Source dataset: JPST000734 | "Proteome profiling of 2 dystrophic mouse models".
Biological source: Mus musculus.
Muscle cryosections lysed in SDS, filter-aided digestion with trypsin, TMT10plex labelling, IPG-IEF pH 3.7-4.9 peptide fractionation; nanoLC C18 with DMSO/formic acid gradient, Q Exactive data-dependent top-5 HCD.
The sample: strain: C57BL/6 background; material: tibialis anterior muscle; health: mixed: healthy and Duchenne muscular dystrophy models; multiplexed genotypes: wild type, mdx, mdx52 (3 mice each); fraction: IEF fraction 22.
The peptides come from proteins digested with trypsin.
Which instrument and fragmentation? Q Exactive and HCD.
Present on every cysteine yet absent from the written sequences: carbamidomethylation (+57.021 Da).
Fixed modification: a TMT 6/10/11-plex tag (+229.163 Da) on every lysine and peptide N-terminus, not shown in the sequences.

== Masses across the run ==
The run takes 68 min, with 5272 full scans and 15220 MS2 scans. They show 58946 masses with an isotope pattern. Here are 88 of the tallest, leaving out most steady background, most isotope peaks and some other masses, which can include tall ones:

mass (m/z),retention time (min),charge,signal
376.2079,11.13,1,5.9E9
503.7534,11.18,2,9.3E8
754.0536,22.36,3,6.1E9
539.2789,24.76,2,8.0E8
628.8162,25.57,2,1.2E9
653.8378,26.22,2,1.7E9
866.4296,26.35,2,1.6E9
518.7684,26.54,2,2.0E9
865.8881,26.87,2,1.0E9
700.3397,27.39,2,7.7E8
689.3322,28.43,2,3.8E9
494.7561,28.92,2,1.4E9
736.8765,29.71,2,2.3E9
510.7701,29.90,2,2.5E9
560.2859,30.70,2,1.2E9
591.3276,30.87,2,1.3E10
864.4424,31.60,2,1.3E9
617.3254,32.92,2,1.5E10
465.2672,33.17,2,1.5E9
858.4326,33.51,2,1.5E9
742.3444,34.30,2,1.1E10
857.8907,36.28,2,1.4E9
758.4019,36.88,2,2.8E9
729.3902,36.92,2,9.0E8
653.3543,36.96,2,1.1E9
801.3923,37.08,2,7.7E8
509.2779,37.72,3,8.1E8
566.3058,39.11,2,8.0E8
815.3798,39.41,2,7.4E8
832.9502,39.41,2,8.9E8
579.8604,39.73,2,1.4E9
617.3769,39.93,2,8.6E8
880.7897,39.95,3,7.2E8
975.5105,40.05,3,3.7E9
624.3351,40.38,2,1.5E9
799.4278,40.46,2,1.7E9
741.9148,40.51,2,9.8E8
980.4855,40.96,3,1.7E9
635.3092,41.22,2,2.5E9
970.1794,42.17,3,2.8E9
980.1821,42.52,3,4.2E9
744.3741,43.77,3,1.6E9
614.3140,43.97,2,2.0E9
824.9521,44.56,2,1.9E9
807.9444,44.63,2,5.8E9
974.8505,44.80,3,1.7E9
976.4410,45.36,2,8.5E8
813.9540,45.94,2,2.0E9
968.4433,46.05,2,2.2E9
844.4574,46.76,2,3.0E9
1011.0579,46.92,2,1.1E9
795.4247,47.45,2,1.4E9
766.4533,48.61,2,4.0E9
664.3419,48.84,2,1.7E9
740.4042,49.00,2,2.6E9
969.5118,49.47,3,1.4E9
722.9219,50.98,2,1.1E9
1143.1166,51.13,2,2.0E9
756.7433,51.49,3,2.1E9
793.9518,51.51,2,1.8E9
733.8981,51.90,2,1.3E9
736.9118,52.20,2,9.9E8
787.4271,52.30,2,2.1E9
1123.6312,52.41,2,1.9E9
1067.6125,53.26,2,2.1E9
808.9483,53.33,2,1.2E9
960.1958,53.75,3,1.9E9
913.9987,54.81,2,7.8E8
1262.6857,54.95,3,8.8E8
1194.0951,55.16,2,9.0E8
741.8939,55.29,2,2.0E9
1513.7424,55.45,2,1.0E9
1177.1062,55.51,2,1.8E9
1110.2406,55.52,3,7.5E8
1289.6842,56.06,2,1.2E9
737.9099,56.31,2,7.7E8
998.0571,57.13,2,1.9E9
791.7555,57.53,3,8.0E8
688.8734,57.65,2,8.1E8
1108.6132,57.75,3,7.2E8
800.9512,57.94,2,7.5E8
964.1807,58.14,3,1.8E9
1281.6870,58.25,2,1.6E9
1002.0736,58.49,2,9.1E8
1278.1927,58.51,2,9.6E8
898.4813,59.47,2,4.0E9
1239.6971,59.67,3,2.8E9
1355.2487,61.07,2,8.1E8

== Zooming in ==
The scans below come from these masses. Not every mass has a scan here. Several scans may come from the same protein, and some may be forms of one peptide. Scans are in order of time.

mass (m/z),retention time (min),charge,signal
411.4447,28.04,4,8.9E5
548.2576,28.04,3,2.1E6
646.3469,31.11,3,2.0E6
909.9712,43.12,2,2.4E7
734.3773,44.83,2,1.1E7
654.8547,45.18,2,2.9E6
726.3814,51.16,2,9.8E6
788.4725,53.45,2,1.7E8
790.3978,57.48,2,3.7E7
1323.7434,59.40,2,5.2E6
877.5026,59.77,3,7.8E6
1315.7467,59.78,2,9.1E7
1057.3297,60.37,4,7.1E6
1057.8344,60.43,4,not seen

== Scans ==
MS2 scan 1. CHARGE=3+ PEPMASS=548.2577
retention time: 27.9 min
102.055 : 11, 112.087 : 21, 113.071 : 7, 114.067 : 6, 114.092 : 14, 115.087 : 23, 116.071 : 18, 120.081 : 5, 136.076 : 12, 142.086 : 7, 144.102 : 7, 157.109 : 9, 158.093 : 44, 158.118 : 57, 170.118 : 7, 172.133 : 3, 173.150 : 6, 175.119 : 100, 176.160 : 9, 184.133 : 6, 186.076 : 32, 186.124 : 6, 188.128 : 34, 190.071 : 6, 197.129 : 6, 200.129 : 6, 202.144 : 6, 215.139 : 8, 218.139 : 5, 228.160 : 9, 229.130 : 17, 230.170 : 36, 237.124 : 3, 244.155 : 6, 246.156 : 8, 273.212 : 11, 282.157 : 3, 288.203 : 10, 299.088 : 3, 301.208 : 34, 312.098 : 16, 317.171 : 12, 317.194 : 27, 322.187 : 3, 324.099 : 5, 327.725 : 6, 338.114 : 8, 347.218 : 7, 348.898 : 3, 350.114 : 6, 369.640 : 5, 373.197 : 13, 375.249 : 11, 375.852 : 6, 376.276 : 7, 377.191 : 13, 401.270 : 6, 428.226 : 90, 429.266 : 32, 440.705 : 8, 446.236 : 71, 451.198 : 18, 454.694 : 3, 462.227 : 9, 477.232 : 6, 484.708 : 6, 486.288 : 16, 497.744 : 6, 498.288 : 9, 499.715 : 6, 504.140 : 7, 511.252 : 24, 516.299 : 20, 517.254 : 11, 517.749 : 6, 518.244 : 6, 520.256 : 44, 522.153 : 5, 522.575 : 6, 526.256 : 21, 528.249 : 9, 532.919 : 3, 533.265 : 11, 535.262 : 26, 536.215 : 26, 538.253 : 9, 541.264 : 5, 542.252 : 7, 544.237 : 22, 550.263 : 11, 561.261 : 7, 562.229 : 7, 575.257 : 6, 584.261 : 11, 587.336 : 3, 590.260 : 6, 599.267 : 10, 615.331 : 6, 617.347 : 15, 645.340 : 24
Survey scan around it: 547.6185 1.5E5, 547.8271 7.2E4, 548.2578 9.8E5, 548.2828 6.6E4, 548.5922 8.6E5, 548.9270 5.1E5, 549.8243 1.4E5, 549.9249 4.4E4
What it could be: {"AQSELSGAADEAAR plus a calcium ion in place of two protons (+37.947 Da), site not determined": "90%"}
Labelled peaks: 175.119: y1 | 246.156: y2 | 317.194: y3 | 446.236: y4 | 499.715: y10++ | 301.208: b1 | 429.266: b2 | 516.299: b3 | 645.340: b4 | 157.109: y1-H2O | 158.093: y1-NH3 | 229.130: y2-NH3 | 428.226: y4-H2O | 498.288: b3-H2O | 273.212: a1 | 401.270: a2 | 617.347: a4 | 542.252: p-H2O+++ | 102.055: immonium E | 112.087: immonium R-NH3 | 230.170: intact tag

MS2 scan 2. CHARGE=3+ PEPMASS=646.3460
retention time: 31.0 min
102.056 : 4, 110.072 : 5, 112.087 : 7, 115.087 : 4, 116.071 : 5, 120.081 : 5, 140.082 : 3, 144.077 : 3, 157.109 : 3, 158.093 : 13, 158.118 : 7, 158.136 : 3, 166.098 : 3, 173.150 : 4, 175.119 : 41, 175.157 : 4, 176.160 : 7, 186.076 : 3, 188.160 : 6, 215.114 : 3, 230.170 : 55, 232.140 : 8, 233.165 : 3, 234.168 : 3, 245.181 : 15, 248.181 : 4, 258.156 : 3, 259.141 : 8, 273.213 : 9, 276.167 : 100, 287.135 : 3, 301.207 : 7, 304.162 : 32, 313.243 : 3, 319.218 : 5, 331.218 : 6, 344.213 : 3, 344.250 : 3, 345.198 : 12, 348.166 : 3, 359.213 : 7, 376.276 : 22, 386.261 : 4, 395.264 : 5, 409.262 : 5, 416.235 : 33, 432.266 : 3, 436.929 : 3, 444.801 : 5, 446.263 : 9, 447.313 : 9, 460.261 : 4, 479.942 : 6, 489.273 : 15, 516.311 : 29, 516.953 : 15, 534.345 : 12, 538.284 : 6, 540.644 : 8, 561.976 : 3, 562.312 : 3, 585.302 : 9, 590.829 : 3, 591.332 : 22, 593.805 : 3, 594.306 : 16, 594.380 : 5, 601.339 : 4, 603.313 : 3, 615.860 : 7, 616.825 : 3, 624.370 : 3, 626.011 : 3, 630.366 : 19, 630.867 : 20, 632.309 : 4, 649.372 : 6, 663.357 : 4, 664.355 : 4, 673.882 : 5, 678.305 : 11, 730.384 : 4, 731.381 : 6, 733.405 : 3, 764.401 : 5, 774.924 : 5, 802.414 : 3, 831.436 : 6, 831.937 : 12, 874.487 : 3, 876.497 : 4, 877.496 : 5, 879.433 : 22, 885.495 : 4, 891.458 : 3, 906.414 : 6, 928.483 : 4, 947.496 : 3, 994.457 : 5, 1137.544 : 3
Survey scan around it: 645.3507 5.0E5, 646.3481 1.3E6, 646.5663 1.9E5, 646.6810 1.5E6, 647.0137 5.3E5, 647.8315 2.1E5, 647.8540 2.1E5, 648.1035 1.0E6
What it could be: {"TEKVDLDSAEDTR": "99%"}
Labelled peaks: 175.119: y1 | 276.167: y2 | 678.305: y6 | 906.414: y8 | 331.218: b1 | 460.261: b2 | 409.262: b3++ | 516.311: b5++ | 630.366: b7++ | 673.882: b8++ | 831.436: b11++ | 157.109: y1-H2O | 158.093: y1-NH3 | 258.156: y2-H2O | 259.141: y2-NH3 | 287.135: y5-H2O++ | 730.384: y11-H2O++ | 432.266: a2 | 102.056: immonium E | 112.087: immonium R-NH3 | 230.170: intact tag | 630.867: b7++ isotope

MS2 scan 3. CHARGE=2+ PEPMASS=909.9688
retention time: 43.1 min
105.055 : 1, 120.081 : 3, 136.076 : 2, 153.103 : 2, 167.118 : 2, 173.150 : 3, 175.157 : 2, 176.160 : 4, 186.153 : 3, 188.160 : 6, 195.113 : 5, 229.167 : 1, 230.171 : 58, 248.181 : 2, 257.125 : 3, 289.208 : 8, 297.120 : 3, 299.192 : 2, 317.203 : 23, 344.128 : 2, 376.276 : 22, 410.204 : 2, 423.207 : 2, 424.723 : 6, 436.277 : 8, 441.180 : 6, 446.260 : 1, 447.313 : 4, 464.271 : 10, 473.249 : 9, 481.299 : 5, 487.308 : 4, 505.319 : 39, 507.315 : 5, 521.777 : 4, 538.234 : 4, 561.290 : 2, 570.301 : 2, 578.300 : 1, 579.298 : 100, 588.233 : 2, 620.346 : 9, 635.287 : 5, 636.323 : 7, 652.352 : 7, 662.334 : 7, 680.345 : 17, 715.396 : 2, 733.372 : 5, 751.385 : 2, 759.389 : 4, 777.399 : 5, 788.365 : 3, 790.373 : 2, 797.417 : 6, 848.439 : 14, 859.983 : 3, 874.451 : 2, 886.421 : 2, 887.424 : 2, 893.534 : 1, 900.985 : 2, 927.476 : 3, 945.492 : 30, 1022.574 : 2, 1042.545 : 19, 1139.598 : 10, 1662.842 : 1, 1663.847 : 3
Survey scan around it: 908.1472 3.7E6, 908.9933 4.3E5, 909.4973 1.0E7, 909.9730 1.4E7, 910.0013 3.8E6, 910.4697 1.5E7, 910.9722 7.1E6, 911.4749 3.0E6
What it could be: {"SFDTPPPPMDEK": "99%"}
Labelled peaks: 376.276: y1 | 505.319: y2 | 620.346: y3 | 751.385: y4 | 848.439: y5 | 945.492: y6 | 473.249: y6++ | 1042.545: y7 | 521.777: y7++ | 1139.598: y8 | 570.301: y8++ | 317.203: b1 | 464.271: b2 | 579.298: b3 | 680.345: b4 | 777.399: b5 | 874.451: b6 | 487.308: y2-H2O | 733.372: y4-H2O | 927.476: y6-H2O | 446.260: b2-H2O | 561.290: b3-H2O | 662.334: b4-H2O | 759.389: b5-H2O | 289.208: a1 | 436.277: a2 | 652.352: a4 | 167.118: int(PP-CO) | 195.113: int(PP) | 344.128: int(PMD) | 423.207: int(PPPM) | 441.180: int(PPMD) | 538.234: int(PPPMD) | 635.287: int(PPPPMD) | 120.081: immonium F | 230.171: intact tag

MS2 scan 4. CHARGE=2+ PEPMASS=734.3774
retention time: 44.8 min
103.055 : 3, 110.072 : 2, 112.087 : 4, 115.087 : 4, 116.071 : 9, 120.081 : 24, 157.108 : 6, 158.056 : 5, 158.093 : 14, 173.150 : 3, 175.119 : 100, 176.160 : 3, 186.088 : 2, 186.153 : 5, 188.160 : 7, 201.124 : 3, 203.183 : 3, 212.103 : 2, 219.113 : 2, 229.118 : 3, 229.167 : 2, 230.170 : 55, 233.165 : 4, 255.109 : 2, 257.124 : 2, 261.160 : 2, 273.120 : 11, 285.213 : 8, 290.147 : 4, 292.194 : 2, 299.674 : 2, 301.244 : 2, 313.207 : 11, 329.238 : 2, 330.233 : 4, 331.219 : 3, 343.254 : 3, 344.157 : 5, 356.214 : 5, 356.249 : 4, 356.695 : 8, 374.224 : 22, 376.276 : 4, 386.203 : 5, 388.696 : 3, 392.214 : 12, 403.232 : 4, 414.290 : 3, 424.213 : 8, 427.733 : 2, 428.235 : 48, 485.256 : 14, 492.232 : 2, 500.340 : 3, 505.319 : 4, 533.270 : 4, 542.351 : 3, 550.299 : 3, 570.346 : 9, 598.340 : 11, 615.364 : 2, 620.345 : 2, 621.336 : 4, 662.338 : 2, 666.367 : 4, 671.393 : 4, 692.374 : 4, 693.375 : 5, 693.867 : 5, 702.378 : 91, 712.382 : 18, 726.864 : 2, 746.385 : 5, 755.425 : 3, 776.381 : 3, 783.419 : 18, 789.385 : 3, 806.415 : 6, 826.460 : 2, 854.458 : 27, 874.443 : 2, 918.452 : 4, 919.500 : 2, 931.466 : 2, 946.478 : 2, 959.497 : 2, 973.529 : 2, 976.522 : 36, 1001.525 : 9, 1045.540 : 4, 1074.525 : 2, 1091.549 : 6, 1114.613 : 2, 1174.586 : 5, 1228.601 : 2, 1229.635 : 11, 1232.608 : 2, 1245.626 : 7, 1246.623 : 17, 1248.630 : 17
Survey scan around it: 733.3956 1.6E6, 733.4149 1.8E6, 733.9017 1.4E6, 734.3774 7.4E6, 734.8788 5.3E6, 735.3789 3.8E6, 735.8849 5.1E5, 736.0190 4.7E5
What it could be: {"M[Oxidation]DGINAAFLDR": "99%"}
Labelled peaks: 175.119: y1 | 290.147: y2 | 403.232: y3 | 550.299: y4 | 621.336: y5 | 692.374: y6 | 806.415: y7 | 919.500: y8 | 976.522: y9 | 1091.549: y10 | 492.232: b2 | 662.338: b4 | 776.381: b5 | 918.452: b7 | 157.108: y1-H2O | 158.093: y1-NH3 | 273.120: y2-NH3 | 386.203: y3-NH3 | 533.270: y4-NH3 | 789.385: y7-NH3 | 959.497: y9-NH3 | 1074.525: y10-NH3 | 428.235: b2-CH4SO | 485.256: b3-CH4SO | 598.340: b4-CH4SO | 712.382: b5-CH4SO | 783.419: b6-CH4SO | 854.458: b7-CH4SO | 1001.525: b8-CH4SO | 1114.613: b9-CH4SO | 1229.635: b10-CH4SO | 702.378: p-CH4SO++ | 257.124: int(NAA) | 112.087: immonium R-NH3 | 120.081: immonium F | 230.170: intact tag

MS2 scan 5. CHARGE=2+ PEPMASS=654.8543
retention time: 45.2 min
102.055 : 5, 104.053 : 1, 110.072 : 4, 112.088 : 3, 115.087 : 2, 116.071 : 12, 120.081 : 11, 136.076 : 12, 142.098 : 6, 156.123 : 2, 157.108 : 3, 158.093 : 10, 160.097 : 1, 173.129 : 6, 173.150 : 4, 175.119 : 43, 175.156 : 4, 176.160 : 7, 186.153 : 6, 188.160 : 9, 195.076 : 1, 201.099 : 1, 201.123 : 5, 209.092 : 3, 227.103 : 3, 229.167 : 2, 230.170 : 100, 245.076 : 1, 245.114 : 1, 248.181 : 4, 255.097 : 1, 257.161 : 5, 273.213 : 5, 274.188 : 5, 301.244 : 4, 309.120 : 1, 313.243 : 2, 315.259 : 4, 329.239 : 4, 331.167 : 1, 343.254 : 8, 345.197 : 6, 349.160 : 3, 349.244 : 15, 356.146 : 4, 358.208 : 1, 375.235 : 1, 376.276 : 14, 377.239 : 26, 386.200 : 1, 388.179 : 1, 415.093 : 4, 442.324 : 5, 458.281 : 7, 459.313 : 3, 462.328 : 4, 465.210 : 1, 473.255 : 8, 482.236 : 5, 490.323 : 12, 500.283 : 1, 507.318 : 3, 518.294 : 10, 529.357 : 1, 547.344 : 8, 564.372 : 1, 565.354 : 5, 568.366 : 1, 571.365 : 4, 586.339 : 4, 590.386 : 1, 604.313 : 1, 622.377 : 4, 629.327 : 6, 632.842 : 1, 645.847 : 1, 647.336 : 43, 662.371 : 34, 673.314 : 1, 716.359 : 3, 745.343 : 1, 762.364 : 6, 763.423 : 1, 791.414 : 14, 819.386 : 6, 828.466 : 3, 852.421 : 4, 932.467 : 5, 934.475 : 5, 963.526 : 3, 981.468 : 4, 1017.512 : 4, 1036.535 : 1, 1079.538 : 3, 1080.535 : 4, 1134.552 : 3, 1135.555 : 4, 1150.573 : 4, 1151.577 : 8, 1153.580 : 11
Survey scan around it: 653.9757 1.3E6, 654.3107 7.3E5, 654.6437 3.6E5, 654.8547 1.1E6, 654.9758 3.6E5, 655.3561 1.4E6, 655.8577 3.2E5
What it could be: {"FLGDEE[Methyl]TVR": "90%"}
Labelled peaks: 175.119: y1 | 274.188: y2 | 375.235: y3 | 518.294: y4 | 647.336: y5 | 762.364: y6 | 819.386: y7 | 932.467: y8 | 377.239: b1 | 490.323: b2 | 547.344: b3 | 662.371: b4 | 791.414: b5 | 934.475: b6 | 157.108: y1-H2O | 158.093: y1-NH3 | 257.161: y2-NH3 | 358.208: y3-NH3 | 500.283: y4-H2O | 629.327: y5-H2O | 745.343: y6-NH3 | 1017.512: b7-H2O | 349.244: a1 | 462.328: a2 | 763.423: a5 | 645.847: p-H2O++ | 173.129: int(TV-CO) | 201.123: int(TV) | 227.103: int(E[Methyl]T-H2O) | 245.076: int(DE) | 245.114: int(E[Methyl]T) | 102.055: immonium E | 112.088: immonium R-NH3 | 120.081: immonium F | 230.170: intact tag

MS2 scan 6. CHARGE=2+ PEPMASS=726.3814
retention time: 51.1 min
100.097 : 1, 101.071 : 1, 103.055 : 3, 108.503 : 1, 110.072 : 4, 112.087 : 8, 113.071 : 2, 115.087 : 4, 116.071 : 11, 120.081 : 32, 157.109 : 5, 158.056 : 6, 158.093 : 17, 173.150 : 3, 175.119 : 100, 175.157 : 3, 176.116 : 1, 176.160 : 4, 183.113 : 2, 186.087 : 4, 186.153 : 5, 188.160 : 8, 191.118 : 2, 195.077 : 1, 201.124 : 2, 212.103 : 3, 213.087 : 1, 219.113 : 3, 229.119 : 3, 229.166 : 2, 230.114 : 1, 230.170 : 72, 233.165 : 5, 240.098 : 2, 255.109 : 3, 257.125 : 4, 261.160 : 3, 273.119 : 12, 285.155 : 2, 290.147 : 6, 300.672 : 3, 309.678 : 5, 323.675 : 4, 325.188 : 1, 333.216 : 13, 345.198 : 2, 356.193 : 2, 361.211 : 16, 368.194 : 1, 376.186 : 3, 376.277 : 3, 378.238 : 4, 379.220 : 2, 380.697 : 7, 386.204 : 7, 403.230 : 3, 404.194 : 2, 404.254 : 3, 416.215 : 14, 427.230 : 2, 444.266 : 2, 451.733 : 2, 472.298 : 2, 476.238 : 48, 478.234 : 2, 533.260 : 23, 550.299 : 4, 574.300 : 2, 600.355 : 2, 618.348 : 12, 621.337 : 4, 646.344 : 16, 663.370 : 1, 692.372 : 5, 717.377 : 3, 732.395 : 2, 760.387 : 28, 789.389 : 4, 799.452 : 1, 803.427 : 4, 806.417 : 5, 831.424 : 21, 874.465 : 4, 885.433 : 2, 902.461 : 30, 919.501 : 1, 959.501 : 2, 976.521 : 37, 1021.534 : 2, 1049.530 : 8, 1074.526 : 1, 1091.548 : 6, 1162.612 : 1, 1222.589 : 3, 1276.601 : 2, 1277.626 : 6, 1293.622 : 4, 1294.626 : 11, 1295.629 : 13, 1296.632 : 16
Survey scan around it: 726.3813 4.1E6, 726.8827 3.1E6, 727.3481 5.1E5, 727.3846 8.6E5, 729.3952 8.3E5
Compared with scan 4, this peptide measures about 15.99 Da lighter. Recurring here: that scan's y3, y4, y5, y6, y7, y8, y9 and y10. Shifted by that mass: scan 4's b2 to 476.238, b4 to 646.344, b5 to 760.387, b7 to 902.461.
What it could be: {"MDGINAAFLDR": "99%"}
Labelled peaks: 175.119: y1 | 290.147: y2 | 403.230: y3 | 550.299: y4 | 621.337: y5 | 692.372: y6 | 806.417: y7 | 919.501: y8 | 976.521: y9 | 1091.548: y10 | 361.211: b1 | 476.238: b2 | 533.260: b3 | 646.344: b4 | 760.387: b5 | 831.424: b6 | 902.461: b7 | 1049.530: b8 | 1162.612: b9 | 157.109: y1-H2O | 158.093: y1-NH3 | 273.119: y2-NH3 | 386.204: y3-NH3 | 789.389: y7-NH3 | 959.501: y9-NH3 | 1074.526: y10-NH3 | 885.433: b7-NH3 | 333.216: a1 | 618.348: a4 | 732.395: a5 | 803.427: a6 | 874.465: a7 | 1021.534: a8 | 717.377: p-H2O++ | 186.087: int(NA) | 191.118: int(AF-CO) | 201.124: int(LD-CO) | 219.113: int(AF) | 229.119: int(LD) | 233.165: int(FL-CO) | 257.125: int(NAA) | 261.160: int(FL) | 285.155: int(GIN) | 356.193: int(GINA) | 376.186: int(FLD) | 404.194: int(NAAF) | 112.087: immonium R-NH3 | 120.081: immonium F | 230.170: intact tag

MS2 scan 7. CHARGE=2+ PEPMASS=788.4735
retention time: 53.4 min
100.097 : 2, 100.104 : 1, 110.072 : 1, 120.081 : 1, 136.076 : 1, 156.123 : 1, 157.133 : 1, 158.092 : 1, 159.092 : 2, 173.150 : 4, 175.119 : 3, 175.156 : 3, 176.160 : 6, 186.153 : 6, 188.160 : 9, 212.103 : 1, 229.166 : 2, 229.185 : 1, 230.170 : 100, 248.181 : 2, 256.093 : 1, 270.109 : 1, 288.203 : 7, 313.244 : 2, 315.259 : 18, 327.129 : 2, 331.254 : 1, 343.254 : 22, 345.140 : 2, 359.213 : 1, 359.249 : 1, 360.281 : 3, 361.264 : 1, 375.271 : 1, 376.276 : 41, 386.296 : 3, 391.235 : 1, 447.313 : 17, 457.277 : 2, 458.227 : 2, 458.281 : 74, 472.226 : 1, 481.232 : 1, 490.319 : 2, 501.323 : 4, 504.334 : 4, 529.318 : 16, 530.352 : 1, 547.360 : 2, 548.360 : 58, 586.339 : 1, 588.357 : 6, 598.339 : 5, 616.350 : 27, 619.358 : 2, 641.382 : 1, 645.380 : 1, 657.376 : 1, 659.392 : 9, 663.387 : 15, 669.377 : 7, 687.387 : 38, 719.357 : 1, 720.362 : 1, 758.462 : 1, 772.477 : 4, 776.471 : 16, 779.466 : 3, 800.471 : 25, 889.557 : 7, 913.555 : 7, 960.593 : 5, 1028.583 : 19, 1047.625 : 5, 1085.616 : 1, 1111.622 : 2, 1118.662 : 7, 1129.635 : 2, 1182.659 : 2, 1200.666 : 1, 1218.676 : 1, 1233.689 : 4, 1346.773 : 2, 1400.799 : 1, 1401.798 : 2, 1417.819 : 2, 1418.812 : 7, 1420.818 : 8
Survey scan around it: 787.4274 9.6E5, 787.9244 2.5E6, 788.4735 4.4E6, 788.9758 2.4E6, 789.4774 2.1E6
What it could be: {"LDASAILDTAK": "99%"}
Labelled peaks: 376.276: y1 | 447.313: y2 | 548.360: y3 | 663.387: y4 | 776.471: y5 | 889.557: y6 | 960.593: y7 | 1047.625: y8 | 1118.662: y9 | 1233.689: y10 | 343.254: b1 | 458.281: b2 | 529.318: b3 | 616.350: b4 | 687.387: b5 | 800.471: b6 | 913.555: b7 | 1028.583: b8 | 1129.635: b9 | 1200.666: b10 | 359.249: y1-NH3 | 530.352: y3-H2O | 645.380: y4-H2O | 758.462: y5-H2O | 598.339: b4-H2O | 669.377: b5-H2O | 1111.622: b9-H2O | 1182.659: b10-H2O | 315.259: a1 | 501.323: a3 | 588.357: a4 | 659.392: a5 | 772.477: a6 | 779.466: p-H2O++ | 345.140: int(DASA) | 230.170: intact tag

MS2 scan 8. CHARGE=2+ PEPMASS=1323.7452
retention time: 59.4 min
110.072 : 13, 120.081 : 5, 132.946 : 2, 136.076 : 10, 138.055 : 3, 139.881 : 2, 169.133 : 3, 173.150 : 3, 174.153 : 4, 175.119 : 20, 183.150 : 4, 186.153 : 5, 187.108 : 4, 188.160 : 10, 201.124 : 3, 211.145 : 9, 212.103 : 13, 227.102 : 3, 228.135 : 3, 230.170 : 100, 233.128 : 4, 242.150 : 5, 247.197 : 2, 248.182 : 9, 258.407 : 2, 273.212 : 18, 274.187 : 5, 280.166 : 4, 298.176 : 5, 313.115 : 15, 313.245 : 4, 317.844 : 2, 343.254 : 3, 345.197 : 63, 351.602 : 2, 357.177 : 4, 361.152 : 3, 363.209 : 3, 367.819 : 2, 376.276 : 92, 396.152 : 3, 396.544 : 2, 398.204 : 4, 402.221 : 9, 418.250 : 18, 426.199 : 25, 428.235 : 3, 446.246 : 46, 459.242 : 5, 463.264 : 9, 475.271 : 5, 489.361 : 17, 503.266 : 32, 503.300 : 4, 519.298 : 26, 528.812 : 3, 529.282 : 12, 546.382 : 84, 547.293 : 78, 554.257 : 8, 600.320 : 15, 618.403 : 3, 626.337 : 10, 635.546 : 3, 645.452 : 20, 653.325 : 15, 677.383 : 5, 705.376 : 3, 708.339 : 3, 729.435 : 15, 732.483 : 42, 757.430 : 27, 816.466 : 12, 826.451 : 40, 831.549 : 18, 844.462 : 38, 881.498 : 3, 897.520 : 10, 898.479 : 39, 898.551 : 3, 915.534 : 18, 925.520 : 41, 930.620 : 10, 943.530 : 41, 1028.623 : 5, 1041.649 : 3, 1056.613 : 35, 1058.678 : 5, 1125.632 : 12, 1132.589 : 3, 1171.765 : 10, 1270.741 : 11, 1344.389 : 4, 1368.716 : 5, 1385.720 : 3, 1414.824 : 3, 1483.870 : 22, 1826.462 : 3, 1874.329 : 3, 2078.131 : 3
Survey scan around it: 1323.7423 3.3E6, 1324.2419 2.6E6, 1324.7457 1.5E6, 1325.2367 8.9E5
What it could be: unidentified

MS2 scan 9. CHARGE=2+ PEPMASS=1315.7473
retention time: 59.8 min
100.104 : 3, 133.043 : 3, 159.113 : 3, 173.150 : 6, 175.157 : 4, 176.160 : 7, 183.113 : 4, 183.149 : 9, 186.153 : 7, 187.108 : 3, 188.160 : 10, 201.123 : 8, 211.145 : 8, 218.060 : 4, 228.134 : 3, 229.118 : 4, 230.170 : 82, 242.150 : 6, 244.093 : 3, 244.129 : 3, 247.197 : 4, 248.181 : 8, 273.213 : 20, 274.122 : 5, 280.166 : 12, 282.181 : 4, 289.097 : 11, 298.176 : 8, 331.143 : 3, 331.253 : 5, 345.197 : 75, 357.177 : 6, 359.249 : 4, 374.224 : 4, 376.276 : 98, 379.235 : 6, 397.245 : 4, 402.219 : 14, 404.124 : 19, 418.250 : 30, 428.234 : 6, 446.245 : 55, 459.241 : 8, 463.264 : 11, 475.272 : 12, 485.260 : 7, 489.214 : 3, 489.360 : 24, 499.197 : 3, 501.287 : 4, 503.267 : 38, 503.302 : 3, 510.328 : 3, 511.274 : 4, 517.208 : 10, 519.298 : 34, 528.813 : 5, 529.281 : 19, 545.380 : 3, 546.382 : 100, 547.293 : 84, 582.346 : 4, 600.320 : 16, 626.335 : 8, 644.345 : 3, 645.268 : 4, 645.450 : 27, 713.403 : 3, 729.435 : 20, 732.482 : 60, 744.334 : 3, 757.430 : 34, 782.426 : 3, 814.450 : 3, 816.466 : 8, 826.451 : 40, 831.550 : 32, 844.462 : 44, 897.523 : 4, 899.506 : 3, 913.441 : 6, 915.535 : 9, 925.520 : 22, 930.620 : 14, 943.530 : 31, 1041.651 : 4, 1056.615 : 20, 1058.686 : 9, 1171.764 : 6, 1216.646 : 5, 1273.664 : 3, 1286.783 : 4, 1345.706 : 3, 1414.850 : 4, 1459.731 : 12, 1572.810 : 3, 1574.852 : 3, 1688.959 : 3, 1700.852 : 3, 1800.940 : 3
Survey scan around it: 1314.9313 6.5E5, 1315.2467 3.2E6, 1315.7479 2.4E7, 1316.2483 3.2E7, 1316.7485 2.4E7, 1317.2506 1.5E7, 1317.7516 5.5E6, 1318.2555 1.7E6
What it could be: {"DTTPLSVLCGADIQVVSVGIK": "99%"}
Labelled peaks: 376.276: y1 | 489.360: y2 | 546.382: y3 | 645.450: y4 | 732.482: y5 | 831.550: y6 | 930.620: y7 | 1058.686: y8 | 1171.764: y9 | 1286.783: y10 | 1414.850: y12 | 345.197: b1 | 446.245: b2 | 547.293: b3 | 644.345: b4 | 757.430: b5 | 844.462: b6 | 943.530: b7 | 1056.615: b8 | 1216.646: b9 | 1273.664: b10 | 1459.731: b12 | 1572.810: b13 | 359.249: y1-NH3 | 1041.651: y8-NH3 | 428.234: b2-H2O | 529.281: b3-H2O | 626.335: b4-H2O | 826.451: b6-H2O | 925.520: b7-H2O | 418.250: a2 | 519.298: a3 | 729.435: a5 | 816.466: a6 | 915.535: a7 | 159.113: int(SV-CO) | 183.113: int(LS-H2O) | 183.149: int(PL-CO) | 187.108: int(SV) | 201.123: int(LS) | 211.145: int(PL) | 218.060: int(CG) | 228.134: int(QV) | 229.118: int(DI) | 242.150: int(IQ) | 244.093: int(GAD) | 244.129: int(SVG) | 274.122: int(LC) | 280.166: int(PLS-H2O) | 289.097: int(CGA) | 298.176: int(PLS) | 331.143: int(LCG) | 357.177: int(DIQ) | 397.245: int(PLSV) | 404.124: int(CGAD) | 510.328: int(PLSVL) | 133.043: immonium C(cam) | 230.170: intact tag

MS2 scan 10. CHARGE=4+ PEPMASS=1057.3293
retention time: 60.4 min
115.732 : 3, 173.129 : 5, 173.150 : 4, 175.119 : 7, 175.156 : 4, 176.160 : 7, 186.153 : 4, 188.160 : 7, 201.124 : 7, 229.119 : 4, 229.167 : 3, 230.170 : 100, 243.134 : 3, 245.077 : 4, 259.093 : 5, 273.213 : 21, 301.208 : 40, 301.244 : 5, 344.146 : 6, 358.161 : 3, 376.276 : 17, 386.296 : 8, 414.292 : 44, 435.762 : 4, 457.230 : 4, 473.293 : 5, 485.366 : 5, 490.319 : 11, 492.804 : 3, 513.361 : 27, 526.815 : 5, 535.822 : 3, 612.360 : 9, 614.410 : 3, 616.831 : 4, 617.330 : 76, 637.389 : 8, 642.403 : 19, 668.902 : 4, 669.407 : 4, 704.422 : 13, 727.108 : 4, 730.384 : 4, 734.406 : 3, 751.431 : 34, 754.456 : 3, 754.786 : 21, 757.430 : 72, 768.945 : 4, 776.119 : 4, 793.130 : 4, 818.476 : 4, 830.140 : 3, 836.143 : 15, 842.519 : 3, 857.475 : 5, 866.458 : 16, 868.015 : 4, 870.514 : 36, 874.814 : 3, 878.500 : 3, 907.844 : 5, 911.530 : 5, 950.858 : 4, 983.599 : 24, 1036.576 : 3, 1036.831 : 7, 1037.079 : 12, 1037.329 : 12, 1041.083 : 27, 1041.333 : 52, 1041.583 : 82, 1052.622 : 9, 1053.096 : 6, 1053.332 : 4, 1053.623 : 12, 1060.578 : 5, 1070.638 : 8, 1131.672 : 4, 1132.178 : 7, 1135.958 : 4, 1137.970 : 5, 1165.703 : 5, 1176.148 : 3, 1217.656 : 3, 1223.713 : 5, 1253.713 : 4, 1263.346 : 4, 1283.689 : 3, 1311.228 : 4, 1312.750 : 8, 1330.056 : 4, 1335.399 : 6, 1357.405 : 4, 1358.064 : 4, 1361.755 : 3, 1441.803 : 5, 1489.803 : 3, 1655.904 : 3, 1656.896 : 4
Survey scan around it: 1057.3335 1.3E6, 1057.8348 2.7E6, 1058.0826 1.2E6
What it could be: {"ALVEDIISLEEVDEDM[Oxidation]KSVVEALKDNFNK selected as M+1": "99%"}
Labelled peaks: 376.276: y1 | 490.319: y2 | 637.389: y3 | 751.431: y4 | 866.458: y5 | 1223.713: y6 | 612.360: y6++ | 668.902: y7++ | 704.422: y8++ | 768.945: y9++ | 818.476: y10++ | 868.015: y11++ | 911.530: y12++ | 727.108: y13+++ | 776.119: y14+++ | 857.475: y16+++ | 301.208: b1 | 414.292: b2 | 513.361: b3 | 642.403: b4 | 757.430: b5 | 870.514: b6 | 983.599: b7 | 1070.638: b8 | 1312.750: b10 | 1441.803: b11 | 1655.904: b13 | 473.293: y2-NH3 | 734.406: y4-NH3 | 1052.622: b8-H2O | 1165.703: b9-H2O | 273.213: a1 | 386.296: a2 | 485.366: a3 | 614.410: a4 | 842.519: a6 | 1041.083: p-CH4SO++++ | 173.129: int(IS-CO) | 201.124: int(IS) | 229.119: int(VE) | 243.134: int(LE) | 245.077: int(ED) | 259.093: int(EE) | 344.146: int(VED) | 358.161: int(EDI) | 457.230: int(LVED) | 230.170: intact tag | 669.407: y7++ isotope | 1041.333: p-CH4SO++++ isotope | 1041.583: p-CH4SO++++ 2nd isotope | 1053.623: b8-H2O isotope | 1656.896: b13 isotope

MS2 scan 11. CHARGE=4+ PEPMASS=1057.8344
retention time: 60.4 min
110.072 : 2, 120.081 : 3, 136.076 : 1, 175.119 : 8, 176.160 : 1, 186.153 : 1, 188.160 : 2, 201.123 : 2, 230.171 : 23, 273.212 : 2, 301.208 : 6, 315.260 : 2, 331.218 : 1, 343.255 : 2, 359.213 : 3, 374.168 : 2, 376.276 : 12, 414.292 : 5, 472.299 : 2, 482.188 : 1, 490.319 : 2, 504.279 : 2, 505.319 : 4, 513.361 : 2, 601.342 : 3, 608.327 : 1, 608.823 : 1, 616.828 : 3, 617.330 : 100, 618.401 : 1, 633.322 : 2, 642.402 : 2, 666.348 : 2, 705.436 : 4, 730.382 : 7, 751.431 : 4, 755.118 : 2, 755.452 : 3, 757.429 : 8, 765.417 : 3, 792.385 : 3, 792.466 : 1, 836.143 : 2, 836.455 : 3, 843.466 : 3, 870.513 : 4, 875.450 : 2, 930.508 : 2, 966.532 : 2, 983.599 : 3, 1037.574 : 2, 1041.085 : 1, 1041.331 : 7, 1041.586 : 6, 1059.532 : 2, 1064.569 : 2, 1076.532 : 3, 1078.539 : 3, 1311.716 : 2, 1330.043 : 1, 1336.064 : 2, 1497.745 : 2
What it could be: {"ALVEDIISLEEVDEDM[Oxidation]KSVVEALKDNFNK selected as M+3": "90%"}
Labelled peaks: 376.276: y1 | 490.319: y2 | 751.431: y4 | 301.208: b1 | 414.292: b2 | 513.361: b3 | 642.402: b4 | 757.429: b5 | 870.513: b6 | 983.599: b7 | 273.212: a1 | 1041.085: p-CH4SO++++ | 120.081: immonium F | 230.171: intact tag | 1041.331: p-CH4SO++++ isotope | 1041.586: p-CH4SO++++ 2nd isotope

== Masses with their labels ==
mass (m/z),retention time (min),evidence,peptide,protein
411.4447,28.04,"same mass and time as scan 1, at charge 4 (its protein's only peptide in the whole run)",AQSELSGAADEAAR + a calcium ion in place of two protons (+37.947 Da) (site open),Atp5f1d (rests on one peptide)
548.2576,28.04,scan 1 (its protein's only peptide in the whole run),"AQSELSGAADEAAR and a calcium ion in place of two protons (+37.947 Da), position not fixed by the fragments",Atp5f1d (rests on one peptide)
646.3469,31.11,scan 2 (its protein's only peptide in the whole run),TEKVDLDSAEDTR,Dennd4c (rests on one peptide)
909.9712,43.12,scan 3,SFDTPPPPMDEK,Pgam2
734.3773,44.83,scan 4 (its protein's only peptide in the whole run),M[Oxidation]DGINAAFLDR,Eepd1 (rests on one peptide)
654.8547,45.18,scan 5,FLGDEE[Methyl]TVR,Pgam2 (or a close relative)
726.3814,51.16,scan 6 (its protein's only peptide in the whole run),MDGINAAFLDR,Eepd1 (rests on one peptide)
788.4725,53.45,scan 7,LDASAILDTAK,Lrpprc
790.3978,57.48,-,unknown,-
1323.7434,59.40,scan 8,unknown,-
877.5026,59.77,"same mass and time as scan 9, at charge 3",DTTPLSVLCGADIQVVSVGIK,Col6a1
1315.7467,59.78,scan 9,DTTPLSVLCGADIQVVSVGIK,Col6a1
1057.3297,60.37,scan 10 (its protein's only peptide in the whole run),ALVEDIISLEEVDEDM[Oxidation]KSVVEALKDNFNK selected as M+1,Mrrf (rests on one peptide)
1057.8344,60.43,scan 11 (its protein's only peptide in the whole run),ALVEDIISLEEVDEDM[Oxidation]KSVVEALKDNFNK selected as M+3,Mrrf (rests on one peptide)

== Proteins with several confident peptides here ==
- Scans 3 and 5: 2 peptides of Phosphoglycerate mutase 2 (Pgam2, O70250). These scans cover residues 118-129 and 232-240 of its 253 residues. 1 of the peptides could also come from a close relative.